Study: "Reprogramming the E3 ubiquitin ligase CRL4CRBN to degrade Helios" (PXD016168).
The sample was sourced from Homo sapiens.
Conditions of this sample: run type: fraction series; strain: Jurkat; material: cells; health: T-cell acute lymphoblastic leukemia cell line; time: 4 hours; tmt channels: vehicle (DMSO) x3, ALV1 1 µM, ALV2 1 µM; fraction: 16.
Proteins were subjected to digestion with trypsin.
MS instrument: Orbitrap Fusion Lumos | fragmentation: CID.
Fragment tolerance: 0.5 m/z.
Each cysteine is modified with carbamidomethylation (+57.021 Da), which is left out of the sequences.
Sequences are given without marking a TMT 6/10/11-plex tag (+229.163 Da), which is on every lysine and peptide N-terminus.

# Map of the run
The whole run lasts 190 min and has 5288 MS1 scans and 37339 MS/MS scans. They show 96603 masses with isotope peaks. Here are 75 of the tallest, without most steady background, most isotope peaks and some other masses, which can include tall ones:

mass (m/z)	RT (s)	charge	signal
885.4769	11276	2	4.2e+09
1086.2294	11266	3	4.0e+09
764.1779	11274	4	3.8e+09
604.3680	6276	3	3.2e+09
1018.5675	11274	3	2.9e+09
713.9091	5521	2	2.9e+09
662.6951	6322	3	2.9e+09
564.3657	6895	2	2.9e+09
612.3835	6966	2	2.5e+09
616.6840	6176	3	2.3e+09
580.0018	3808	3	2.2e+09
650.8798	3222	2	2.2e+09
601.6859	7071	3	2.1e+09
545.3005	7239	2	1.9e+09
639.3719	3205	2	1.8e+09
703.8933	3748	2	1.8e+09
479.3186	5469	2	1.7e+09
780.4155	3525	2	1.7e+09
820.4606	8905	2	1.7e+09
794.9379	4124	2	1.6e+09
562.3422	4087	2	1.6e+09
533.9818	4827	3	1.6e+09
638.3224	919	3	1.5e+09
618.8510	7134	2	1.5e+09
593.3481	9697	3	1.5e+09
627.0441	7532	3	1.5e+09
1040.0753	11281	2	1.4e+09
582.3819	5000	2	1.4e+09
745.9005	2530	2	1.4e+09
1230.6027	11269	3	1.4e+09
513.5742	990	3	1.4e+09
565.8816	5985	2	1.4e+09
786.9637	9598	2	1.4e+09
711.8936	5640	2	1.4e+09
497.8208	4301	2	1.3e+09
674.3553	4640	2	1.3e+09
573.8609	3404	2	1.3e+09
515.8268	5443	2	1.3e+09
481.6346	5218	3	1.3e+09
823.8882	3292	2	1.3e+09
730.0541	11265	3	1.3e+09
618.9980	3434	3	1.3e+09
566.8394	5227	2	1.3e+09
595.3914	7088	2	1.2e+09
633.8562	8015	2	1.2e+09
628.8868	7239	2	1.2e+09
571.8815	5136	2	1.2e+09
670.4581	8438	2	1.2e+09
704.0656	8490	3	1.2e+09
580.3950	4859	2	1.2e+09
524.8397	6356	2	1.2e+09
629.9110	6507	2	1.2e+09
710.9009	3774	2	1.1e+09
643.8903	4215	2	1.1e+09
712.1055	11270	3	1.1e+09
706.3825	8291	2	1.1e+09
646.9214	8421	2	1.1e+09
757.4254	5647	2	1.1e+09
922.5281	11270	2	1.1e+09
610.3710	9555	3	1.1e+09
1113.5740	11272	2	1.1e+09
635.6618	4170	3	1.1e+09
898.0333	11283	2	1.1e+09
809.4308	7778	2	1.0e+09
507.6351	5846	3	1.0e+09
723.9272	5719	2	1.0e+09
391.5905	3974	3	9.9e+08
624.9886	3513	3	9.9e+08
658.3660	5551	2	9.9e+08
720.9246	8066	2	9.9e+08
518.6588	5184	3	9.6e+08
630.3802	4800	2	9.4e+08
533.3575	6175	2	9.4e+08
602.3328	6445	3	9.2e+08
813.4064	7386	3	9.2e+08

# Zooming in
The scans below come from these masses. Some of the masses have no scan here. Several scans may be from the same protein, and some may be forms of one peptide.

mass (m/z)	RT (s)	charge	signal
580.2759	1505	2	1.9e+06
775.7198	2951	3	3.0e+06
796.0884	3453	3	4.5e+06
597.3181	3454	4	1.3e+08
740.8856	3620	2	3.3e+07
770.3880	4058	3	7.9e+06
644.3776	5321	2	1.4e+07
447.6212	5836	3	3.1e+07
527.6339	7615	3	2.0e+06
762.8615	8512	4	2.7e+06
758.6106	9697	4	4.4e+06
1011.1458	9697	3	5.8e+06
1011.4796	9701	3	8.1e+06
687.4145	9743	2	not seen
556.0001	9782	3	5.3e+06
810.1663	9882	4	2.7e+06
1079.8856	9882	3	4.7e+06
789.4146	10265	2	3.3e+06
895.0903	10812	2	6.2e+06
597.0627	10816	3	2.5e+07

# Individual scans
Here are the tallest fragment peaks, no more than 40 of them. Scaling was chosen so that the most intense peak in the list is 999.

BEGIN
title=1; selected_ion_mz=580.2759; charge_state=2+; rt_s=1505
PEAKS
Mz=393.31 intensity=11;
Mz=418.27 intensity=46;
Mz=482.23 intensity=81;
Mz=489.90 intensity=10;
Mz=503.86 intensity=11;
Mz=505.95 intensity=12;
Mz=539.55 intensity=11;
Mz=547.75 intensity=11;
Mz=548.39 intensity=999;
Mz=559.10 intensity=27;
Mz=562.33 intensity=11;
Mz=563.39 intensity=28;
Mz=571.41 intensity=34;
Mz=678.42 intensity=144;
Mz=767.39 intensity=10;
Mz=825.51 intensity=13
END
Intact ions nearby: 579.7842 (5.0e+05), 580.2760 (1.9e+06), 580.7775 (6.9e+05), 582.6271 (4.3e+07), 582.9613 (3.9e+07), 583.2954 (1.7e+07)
Marked peaks:
b4	678.42
y3	482.23
p-H2O^2	571.41
b3	563.39
b5	825.51
b1	393.31
Candidates:
1. YGLN[Deamidated]M[Oxidation]CR (firm, 99%)

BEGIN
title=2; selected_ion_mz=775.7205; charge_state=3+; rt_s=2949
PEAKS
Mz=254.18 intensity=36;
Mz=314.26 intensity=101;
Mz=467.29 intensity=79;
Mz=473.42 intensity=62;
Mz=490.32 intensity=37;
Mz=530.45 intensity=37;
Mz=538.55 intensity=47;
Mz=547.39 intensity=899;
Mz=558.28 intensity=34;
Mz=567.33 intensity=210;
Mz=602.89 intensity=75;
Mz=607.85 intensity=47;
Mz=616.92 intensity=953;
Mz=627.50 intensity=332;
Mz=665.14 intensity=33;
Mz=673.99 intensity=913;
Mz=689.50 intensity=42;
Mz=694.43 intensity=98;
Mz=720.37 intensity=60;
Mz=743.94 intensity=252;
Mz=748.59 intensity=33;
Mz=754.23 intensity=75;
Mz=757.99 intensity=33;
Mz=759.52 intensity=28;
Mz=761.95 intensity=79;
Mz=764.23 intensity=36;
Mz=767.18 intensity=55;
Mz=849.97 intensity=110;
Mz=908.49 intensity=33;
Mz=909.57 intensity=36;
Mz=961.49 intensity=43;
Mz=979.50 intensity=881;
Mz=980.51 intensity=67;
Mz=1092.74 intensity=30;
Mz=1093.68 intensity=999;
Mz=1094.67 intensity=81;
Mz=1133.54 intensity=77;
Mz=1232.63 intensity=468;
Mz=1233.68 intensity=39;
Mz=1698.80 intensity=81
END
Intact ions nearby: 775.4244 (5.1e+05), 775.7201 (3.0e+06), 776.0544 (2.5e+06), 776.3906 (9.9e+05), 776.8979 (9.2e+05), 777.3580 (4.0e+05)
Marked peaks:
y10	1093.68
b10^2	616.92
y13^2	673.99
y10^2	547.39
b7	979.50
b10	1232.63
y4	627.50
b9^2	567.33
b16^2	849.97
y4^2	314.26
y10 isotope	1094.67
b16	1698.80
b9	1133.54
b7 isotope	980.51
y2	473.42
b10-H2O^2	607.85
y10-H2O^2	538.55
b7-H2O	961.49
b10 isotope	1233.68
y3	530.45
y8	909.57
b6	908.49
Candidates:
1. M[Oxidation]EEESGAPGVPSGN[Ammonia-loss]GAPGPK (speculative, 35%)

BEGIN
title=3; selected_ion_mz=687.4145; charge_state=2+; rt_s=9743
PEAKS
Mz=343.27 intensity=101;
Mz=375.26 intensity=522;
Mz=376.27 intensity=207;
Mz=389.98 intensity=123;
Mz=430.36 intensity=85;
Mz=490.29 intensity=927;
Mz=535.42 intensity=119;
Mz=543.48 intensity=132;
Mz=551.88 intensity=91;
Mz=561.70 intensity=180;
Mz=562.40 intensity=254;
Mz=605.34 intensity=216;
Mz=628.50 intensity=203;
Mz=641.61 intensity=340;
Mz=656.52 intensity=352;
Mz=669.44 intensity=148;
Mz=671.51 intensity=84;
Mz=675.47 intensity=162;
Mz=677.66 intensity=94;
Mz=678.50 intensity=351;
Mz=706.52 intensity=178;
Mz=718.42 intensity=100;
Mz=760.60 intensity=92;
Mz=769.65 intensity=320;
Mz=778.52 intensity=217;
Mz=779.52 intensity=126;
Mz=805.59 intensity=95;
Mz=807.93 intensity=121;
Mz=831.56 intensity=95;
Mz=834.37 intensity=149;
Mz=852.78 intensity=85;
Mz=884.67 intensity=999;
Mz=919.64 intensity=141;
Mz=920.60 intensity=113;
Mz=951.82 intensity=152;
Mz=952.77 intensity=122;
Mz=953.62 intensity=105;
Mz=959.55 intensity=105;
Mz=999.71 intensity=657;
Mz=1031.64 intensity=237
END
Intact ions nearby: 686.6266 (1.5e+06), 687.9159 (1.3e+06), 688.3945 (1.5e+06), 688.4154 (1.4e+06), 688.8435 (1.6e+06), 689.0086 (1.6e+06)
Marked peaks:
b6	884.67
y4	490.29
b7	999.71
y3	375.26
b4	656.52
p-H2O^2	678.50
b5	769.65
y9	1031.64
y5	605.34
a4	628.50
b3	543.48
b1	343.27
y6	718.42
y7	831.56
b2	430.36
Candidates:
1. LSLLLN[Deamidated]DISR (firm, 99%)

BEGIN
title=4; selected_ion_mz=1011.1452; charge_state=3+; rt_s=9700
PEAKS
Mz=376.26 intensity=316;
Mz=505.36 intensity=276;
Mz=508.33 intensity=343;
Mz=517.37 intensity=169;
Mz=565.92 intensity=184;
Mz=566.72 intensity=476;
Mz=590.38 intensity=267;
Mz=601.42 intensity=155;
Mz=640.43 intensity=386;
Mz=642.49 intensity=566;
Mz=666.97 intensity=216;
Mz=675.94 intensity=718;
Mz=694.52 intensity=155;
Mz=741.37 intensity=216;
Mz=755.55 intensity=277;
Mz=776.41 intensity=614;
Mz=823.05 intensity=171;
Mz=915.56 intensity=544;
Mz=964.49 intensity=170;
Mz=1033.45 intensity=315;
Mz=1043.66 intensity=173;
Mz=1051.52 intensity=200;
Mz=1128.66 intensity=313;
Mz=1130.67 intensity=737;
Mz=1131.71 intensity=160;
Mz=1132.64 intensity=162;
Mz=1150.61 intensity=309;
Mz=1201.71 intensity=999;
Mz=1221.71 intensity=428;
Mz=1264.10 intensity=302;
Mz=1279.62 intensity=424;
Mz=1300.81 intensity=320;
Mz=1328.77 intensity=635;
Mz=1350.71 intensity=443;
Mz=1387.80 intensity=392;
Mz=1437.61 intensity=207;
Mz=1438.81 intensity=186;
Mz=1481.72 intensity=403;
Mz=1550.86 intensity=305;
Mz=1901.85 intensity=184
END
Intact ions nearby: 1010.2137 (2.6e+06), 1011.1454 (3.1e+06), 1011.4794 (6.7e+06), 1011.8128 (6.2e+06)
Marked peaks:
y8	1201.71
y7	1130.67
b11^2	675.94
b22^2	1328.77
b5	776.41
y3	642.49
y5	915.56
b11	1350.71
y20^2	1221.71
b10	1279.62
b12	1481.72
y10	1387.80
b10^2	640.43
y9	1300.81
y1	376.26
b8-H2O	1033.45
y18^2	1128.66
b9	1150.61
y11	1550.86
b21^2	1264.10
y4	755.55
y2	505.36
b3	590.38
b12^2	741.37
b11-H2O^2	666.97
b8	1051.52
b16	1901.85
y7^2	565.92
y6	1043.66
b13^2	823.05
b7	964.49
b9-H2O	1132.64
y7 isotope	1131.71
y10^2	694.52
y8^2	601.42
Candidates:
1. MNDADSTSVEAMYSVASQCLHEK (firm, 99%)

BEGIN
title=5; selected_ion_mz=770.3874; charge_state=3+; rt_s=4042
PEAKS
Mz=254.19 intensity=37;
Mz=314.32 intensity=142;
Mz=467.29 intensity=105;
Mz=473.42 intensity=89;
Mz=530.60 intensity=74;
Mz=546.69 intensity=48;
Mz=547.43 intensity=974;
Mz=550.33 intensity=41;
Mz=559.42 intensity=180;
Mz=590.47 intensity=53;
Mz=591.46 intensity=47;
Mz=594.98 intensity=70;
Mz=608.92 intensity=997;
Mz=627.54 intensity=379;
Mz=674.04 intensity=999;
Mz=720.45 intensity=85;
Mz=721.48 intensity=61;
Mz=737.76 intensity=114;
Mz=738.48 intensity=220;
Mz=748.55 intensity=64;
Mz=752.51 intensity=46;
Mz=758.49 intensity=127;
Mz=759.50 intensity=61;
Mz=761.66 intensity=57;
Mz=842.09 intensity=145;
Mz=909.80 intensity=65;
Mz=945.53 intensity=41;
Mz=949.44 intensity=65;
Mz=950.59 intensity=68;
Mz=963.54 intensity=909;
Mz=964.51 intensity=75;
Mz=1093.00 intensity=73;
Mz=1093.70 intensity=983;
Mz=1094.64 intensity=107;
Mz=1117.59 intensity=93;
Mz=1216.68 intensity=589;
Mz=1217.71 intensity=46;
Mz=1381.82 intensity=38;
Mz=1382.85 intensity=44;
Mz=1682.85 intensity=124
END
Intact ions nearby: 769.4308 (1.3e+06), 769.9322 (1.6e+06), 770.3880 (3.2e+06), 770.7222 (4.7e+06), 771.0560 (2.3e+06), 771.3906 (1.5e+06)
Marked peaks: no ion series assigned
Candidates: no peptide assigned

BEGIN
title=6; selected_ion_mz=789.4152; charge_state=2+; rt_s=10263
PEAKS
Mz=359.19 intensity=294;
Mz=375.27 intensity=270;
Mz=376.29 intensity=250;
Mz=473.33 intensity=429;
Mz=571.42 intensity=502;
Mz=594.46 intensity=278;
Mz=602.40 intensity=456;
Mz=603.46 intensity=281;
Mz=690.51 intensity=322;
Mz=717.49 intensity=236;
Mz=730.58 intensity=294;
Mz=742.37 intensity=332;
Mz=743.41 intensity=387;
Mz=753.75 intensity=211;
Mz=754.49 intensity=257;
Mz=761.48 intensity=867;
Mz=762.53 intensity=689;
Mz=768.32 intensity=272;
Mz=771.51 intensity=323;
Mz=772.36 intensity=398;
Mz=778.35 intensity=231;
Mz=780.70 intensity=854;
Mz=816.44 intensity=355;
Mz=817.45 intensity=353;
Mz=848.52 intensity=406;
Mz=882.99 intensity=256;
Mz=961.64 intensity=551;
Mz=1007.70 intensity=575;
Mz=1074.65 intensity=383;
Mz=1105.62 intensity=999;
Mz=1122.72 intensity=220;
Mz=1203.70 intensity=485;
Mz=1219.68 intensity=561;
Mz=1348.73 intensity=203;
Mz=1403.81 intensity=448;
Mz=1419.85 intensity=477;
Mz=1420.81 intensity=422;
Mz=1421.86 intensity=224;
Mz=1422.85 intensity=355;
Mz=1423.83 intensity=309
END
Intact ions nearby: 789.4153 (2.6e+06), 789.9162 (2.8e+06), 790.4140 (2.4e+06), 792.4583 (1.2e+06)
Marked peaks:
y9	1105.62
p-H2O^2	780.70
y10	1219.68
b6	961.64
b8	1203.70
b10	1403.81
b2	473.33
b5	848.52
b7	1074.65
y6	730.58
b1	359.19
y3	375.27
b4	717.49
Candidates:
1. ENPFMLLEAER (firm, 99%)

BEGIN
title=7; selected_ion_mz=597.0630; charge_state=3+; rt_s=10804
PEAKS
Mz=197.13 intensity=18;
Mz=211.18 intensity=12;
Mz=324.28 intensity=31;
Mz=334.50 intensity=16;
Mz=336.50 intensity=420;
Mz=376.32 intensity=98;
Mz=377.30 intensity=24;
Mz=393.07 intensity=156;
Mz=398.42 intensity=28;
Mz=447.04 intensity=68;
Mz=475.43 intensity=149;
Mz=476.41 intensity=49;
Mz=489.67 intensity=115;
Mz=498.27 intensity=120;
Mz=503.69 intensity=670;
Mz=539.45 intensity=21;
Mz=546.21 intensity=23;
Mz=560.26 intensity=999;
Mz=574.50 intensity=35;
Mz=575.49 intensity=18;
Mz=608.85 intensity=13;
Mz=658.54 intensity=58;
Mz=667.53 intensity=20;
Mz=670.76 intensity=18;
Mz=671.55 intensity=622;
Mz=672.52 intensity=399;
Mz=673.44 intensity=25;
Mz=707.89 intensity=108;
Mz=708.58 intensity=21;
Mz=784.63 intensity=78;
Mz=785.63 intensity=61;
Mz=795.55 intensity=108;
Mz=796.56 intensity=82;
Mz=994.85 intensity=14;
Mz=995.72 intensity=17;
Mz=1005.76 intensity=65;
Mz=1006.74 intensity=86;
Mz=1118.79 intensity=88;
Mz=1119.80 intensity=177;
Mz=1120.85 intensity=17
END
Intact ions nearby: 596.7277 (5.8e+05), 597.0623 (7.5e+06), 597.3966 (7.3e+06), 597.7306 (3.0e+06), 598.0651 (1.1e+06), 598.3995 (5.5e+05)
Marked peaks:
b8^2	560.26
b7^2	503.69
y4	671.55
y4^2	336.50
y5^2	393.07
y2	475.43
y7^2	498.27
y7-NH3^2	489.67
b5	795.55
b11^2	707.89
y1	376.32
b8	1118.79
y5	784.63
b6^2	447.04
b7	1005.76
y2 isotope	476.41
y3	574.50
b5^2	398.42
y1 isotope	377.30
b3	539.45
b4	667.53
y7	994.85
Candidates:
1. PLVQQPILPVVK (firm, 99%)

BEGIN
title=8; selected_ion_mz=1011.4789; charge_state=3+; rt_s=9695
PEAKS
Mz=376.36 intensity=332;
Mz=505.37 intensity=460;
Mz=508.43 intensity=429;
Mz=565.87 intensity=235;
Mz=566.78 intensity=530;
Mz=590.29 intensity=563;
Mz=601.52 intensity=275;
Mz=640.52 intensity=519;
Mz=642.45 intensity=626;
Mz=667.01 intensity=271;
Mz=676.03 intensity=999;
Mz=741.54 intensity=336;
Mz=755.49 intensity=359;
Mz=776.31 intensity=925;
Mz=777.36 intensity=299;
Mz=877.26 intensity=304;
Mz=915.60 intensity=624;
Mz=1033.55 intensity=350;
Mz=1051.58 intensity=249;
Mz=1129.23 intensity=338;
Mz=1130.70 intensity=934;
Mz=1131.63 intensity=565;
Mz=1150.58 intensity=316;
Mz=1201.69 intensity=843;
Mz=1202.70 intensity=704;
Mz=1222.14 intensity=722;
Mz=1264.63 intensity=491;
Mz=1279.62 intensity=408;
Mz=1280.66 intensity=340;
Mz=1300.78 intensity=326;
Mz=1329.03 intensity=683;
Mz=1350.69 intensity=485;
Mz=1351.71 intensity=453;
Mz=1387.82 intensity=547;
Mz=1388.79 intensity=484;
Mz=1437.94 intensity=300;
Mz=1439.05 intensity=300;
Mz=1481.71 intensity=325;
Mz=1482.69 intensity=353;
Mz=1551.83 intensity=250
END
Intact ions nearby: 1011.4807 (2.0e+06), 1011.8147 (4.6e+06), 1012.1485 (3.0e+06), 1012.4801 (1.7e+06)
Marked peaks:
b11^2	676.03
y7	1130.70
b5 or y11^2	776.31
y8	1201.69
y8 isotope	1202.70
b22^2	1329.03
y3	642.45
y5	915.60
y7 isotope	1131.63
b3	590.29
y10	1387.82
b11	1350.69
y10 isotope	1388.79
y2	505.37
b11 isotope	1351.71
b10	1279.62
y4	755.49
b12 isotope	1482.69
b8-H2O	1033.55
b10 isotope	1280.66
b12^2	741.54
y1	376.36
y9	1300.78
b12	1481.71
b9	1150.58
y13^2	877.26
y8^2	601.52
b11-H2O^2	667.01
b8	1051.58
y7^2	565.87
Candidates:
1. MNDADSTSVEAMYSVASQCLHEK selected as M+1 (fair, 75%)
2. MNDADSTSVEAMYSVASQ[Deamidated]CLHEK (speculative, 20%)

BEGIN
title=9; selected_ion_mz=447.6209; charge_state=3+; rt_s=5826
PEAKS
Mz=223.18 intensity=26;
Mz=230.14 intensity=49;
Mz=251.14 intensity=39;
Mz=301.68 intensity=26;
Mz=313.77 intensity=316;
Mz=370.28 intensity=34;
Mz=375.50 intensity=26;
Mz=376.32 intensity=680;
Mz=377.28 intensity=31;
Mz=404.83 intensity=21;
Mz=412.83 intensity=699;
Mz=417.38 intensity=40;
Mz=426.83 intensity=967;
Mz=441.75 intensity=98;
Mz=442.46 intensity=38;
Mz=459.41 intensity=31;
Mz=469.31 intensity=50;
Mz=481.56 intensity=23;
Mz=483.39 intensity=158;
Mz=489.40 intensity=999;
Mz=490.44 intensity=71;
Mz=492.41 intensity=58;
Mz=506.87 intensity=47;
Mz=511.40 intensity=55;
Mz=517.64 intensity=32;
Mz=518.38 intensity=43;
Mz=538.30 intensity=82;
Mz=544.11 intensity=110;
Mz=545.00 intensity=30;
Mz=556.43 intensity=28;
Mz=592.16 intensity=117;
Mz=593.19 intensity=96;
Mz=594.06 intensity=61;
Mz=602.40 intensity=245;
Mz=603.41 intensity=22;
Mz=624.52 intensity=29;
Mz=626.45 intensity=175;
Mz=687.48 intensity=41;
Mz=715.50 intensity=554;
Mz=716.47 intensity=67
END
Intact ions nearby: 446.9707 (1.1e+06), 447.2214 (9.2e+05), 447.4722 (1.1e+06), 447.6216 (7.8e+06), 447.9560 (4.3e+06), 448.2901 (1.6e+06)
Marked peaks:
y2	489.40
b5^2	426.83
y1	376.32
b4	715.50
y3^2	313.77
b3	602.40
y3	626.45
b6^2	483.39
y2 isotope	490.44
b4 isotope	716.47
y6^2	506.87
b2	442.46
y4^2	370.28
y1 isotope	377.28
b3 isotope	603.41
Candidates:
1. VLCLHLK (firm, 99%)

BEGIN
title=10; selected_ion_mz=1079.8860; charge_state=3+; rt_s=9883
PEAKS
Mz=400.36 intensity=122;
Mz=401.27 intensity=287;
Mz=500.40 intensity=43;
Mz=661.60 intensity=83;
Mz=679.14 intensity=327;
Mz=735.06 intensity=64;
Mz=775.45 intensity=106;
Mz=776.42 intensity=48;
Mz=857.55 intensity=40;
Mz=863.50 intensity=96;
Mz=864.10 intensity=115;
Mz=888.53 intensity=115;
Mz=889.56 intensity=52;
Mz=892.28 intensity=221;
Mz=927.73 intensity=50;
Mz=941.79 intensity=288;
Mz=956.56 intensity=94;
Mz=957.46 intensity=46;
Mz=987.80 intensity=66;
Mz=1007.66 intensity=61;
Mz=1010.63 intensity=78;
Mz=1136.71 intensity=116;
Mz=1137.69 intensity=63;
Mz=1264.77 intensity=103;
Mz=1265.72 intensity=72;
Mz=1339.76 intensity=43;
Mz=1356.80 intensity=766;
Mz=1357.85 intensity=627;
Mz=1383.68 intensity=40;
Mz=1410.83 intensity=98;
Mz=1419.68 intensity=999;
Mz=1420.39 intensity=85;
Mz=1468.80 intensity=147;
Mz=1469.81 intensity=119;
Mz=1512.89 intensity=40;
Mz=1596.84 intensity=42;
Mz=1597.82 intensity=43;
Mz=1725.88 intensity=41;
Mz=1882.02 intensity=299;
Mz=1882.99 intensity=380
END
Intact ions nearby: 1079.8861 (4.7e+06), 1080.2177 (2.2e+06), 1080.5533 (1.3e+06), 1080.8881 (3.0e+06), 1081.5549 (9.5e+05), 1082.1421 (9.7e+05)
Marked peaks:
y26^2 or b25^2	1419.68
y12	1356.80
y12 isotope	1357.85
b16 isotope	1882.99
y12^2	679.14
b16	1882.02
b16^2	941.79
y3	401.27
b15^2	892.28
b12	1468.80
b2	400.36
b12 isotope	1469.81
b9	1136.71
y7	888.53
y6	775.45
b10	1264.77
b14^2	863.50
b11^2	661.60
b12^2	735.06
b9 isotope	1137.69
b8	1007.66
y7 isotope	889.56
y6 isotope	776.42
y4	500.40
y12-NH3	1339.76
b13 isotope	1597.82
b13	1596.84
b14	1725.88
y14	1512.89
Candidates:
1. VAPPNADLEQGFQEGVPNASVIM[Oxidation]QVPER (firm, 99%)

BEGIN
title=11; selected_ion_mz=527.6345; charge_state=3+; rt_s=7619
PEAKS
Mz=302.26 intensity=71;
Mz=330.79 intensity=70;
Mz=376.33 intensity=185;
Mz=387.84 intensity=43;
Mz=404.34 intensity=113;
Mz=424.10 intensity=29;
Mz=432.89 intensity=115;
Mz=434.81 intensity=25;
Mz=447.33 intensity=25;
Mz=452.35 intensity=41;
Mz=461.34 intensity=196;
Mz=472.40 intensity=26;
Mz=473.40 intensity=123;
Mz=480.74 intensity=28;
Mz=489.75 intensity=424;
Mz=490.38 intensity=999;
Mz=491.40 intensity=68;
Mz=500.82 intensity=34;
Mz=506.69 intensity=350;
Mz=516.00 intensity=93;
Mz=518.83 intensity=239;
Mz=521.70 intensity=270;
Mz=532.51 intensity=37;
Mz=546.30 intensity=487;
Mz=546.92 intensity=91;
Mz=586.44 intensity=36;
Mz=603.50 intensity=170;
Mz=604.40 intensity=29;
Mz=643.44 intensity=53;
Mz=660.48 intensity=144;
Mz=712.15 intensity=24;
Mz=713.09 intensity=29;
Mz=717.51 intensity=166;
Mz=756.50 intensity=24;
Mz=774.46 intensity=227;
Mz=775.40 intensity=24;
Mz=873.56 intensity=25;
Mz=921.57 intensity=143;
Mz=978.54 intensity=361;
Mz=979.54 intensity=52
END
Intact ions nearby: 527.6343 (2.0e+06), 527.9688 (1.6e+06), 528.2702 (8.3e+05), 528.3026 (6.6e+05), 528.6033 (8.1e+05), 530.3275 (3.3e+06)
Marked peaks:
y2	490.38
b9^2	546.30
b8^2 or y7^2	489.75
b8	978.54
p-H2O^3	521.70
b6	774.46
b7^2	461.34
y1	376.33
y3	603.50
b5	717.51
y4	660.48
b7	921.57
y2-NH3	473.40
y6^2	432.89
y5^2	404.34
y3^2	302.26
y4^2	330.79
y2 isotope	491.40
y4-NH3	643.44
b8 isotope	979.54
b6^2	387.84
b7-H2O^2	452.35
y2-H2O	472.40
b6-H2O	756.50
b6 isotope	775.40
Candidates:
1. GMEGIGFGINK (firm, 99%)

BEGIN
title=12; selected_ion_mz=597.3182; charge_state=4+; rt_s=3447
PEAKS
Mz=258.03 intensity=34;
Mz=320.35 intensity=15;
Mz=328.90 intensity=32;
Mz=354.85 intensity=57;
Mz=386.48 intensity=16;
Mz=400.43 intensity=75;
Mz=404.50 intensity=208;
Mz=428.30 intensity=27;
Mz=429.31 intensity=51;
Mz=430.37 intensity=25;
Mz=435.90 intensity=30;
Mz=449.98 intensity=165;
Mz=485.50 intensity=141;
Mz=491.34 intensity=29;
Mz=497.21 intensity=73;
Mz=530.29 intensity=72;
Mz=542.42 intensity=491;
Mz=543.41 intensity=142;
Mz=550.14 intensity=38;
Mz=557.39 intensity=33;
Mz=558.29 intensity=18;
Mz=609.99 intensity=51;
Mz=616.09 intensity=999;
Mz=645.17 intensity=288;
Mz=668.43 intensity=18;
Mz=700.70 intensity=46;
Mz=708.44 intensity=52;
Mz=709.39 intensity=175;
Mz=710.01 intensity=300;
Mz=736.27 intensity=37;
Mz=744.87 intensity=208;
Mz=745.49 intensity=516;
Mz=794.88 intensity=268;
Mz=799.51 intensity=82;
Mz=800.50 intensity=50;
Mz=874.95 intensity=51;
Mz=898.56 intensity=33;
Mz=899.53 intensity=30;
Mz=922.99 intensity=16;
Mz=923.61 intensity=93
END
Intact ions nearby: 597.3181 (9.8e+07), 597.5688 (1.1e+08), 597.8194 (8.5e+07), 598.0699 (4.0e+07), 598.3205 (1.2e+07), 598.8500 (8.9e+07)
Marked peaks:
y16^3	616.09
b3	542.42
y11^2	645.17
y14^2	794.88
y13^2	744.87
y12^2	709.39
b6^2	449.98
b3 isotope	543.41
b7^2	485.50
b5	799.51
b2	429.31
b5 isotope	800.50
b6	898.56
y5	668.43
Candidates:
1. QALPCVAESPTVHVEVHQR (good, 90%)

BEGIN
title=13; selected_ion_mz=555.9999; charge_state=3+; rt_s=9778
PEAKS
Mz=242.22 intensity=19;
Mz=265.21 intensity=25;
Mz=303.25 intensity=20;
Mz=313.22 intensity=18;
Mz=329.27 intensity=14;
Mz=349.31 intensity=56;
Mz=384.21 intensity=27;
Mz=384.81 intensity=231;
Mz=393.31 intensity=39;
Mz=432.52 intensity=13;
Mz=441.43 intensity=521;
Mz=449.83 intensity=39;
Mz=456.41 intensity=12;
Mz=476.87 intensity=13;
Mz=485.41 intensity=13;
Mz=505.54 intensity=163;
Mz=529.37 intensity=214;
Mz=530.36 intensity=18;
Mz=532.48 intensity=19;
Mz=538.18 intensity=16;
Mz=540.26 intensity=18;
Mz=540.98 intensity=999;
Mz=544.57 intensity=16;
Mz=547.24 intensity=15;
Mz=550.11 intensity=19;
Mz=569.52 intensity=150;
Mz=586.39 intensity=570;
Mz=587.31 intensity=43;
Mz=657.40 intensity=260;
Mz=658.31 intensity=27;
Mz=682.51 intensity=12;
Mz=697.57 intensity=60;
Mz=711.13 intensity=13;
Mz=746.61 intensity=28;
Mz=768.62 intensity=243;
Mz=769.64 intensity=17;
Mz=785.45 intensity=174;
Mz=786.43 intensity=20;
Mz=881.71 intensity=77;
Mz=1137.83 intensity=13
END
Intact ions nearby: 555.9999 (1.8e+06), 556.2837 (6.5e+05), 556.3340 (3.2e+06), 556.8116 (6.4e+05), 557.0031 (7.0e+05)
Marked peaks:
b8^2	540.98
y6	586.39
b6^2 or y9-NH3^2	441.43
y7	657.40
b5	768.62
y5	529.37
y8	785.45
b7^2	505.54
b3	569.52
b6	881.71
b4	697.57
b4^2	349.31
y6 isotope	587.31
y8^2	393.31
y9^2	449.83
b13^2	746.61
y8-H2O^2	384.21
y7 isotope	658.31
y5^2	265.21
y8 isotope	786.43
y5 isotope	530.36
b5 isotope	769.64
b9	1137.83
Candidates:
1. LLLQALQAGPEGAR (firm, 99%)

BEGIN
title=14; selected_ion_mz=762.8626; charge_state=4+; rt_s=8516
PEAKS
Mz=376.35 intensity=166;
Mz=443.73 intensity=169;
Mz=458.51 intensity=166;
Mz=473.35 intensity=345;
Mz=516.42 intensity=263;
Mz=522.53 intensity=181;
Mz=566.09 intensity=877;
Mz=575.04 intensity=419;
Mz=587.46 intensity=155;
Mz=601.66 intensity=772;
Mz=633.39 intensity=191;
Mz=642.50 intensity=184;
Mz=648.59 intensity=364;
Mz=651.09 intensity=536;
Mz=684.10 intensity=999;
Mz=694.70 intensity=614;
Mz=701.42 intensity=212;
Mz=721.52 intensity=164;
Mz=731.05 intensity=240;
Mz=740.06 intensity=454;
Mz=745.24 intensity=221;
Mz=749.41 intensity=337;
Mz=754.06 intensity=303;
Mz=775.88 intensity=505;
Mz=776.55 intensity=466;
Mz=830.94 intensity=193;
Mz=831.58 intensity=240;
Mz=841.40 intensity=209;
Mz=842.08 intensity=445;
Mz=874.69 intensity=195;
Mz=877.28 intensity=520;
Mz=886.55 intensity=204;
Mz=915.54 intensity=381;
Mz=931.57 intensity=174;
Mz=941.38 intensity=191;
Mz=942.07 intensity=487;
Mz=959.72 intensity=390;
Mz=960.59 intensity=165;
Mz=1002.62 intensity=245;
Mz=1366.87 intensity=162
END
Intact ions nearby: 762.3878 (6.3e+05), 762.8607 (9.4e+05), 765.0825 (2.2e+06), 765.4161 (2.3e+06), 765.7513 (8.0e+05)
Marked peaks:
b11^2	684.10
y7^2	566.09
y8^2	601.66
y10^2	694.70
y9^2	651.09
y13^2	877.28
y11^2	775.88
b16^2	959.72
y5	915.54
b12^2	749.41
y12^2	841.40
b14^2	874.69
b13^2	830.94
y14^2	941.38
y3	642.50
y6^2	522.53
y1	376.35
y5^2	458.51
Candidates:
1. M[Oxidation]NDADSTSVEAMYSVASQCLHEK selected as M+1 (firm, 98%)

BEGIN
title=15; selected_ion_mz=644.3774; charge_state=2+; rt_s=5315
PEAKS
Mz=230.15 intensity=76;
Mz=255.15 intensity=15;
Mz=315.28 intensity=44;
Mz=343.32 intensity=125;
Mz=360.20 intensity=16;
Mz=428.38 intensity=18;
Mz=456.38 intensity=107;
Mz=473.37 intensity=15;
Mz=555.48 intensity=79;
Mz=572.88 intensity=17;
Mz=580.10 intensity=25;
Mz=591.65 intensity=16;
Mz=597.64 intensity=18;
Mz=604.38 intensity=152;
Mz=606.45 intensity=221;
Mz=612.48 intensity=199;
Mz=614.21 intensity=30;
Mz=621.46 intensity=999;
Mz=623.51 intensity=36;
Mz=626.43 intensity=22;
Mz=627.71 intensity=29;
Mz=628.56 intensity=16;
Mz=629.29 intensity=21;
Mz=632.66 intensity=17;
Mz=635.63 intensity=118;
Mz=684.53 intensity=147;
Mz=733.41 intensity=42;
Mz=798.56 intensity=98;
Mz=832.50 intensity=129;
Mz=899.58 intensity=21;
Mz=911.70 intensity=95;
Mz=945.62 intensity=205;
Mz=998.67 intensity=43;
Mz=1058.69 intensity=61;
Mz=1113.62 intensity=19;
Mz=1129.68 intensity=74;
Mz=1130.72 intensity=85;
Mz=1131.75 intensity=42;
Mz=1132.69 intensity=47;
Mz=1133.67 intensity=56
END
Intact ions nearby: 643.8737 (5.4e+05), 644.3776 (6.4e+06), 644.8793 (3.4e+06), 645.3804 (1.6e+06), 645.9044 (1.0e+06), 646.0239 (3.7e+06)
Marked peaks: no ion series assigned
Candidates: unknown

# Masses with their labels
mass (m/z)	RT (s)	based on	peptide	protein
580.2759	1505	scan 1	YGLN[Deamidated]M[Oxidation]CR	RPS29
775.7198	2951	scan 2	M[Oxidation]EEESGAPGVPSGN[Ammonia-loss]GAPGPK (only a guess)	HNRNPM, if the peptide is right
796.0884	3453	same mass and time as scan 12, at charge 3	QALPCVAESPTVHVEVHQR	TRIP13
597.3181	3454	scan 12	QALPCVAESPTVHVEVHQR	TRIP13
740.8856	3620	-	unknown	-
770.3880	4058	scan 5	unknown	-
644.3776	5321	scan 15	unknown	-
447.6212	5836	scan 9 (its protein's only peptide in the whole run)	VLCLHLK	USP3 (rests on one peptide)
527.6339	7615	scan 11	GMEGIGFGINK	HNRNPM
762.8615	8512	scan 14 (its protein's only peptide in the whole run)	M[Oxidation]NDADSTSVEAMYSVASQCLHEK selected as M+1	IRAK4 (rests on one peptide)
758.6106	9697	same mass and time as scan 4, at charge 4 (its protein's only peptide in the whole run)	MNDADSTSVEAMYSVASQCLHEK	IRAK4 (rests on one peptide)
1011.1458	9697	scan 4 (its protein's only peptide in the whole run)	MNDADSTSVEAMYSVASQCLHEK	IRAK4 (rests on one peptide)
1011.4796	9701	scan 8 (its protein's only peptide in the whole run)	MNDADSTSVEAMYSVASQCLHEK selected as M+1 (uncertain)	IRAK4 (rests on one peptide)
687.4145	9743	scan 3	LSLLLN[Deamidated]DISR	TRIP13
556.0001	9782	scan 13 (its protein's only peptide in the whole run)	LLLQALQAGPEGAR	FANCE (rests on one peptide)
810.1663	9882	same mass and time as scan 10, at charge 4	VAPPNADLEQGFQEGVPNASVIM[Oxidation]QVPER	MFF
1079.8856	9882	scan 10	VAPPNADLEQGFQEGVPNASVIM[Oxidation]QVPER	MFF
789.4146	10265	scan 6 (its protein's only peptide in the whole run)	ENPFMLLEAER	TPRN (rests on one peptide)
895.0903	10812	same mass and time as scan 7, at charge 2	PLVQQPILPVVK	RBM26
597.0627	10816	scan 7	PLVQQPILPVVK	RBM26

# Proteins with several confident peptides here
- Scans 3 and 12: 2 peptides of Pachytene checkpoint protein 2 homolog (TRIP13, Q15645). These scans cover residues 10-28 and 369-378 of its 432 residues.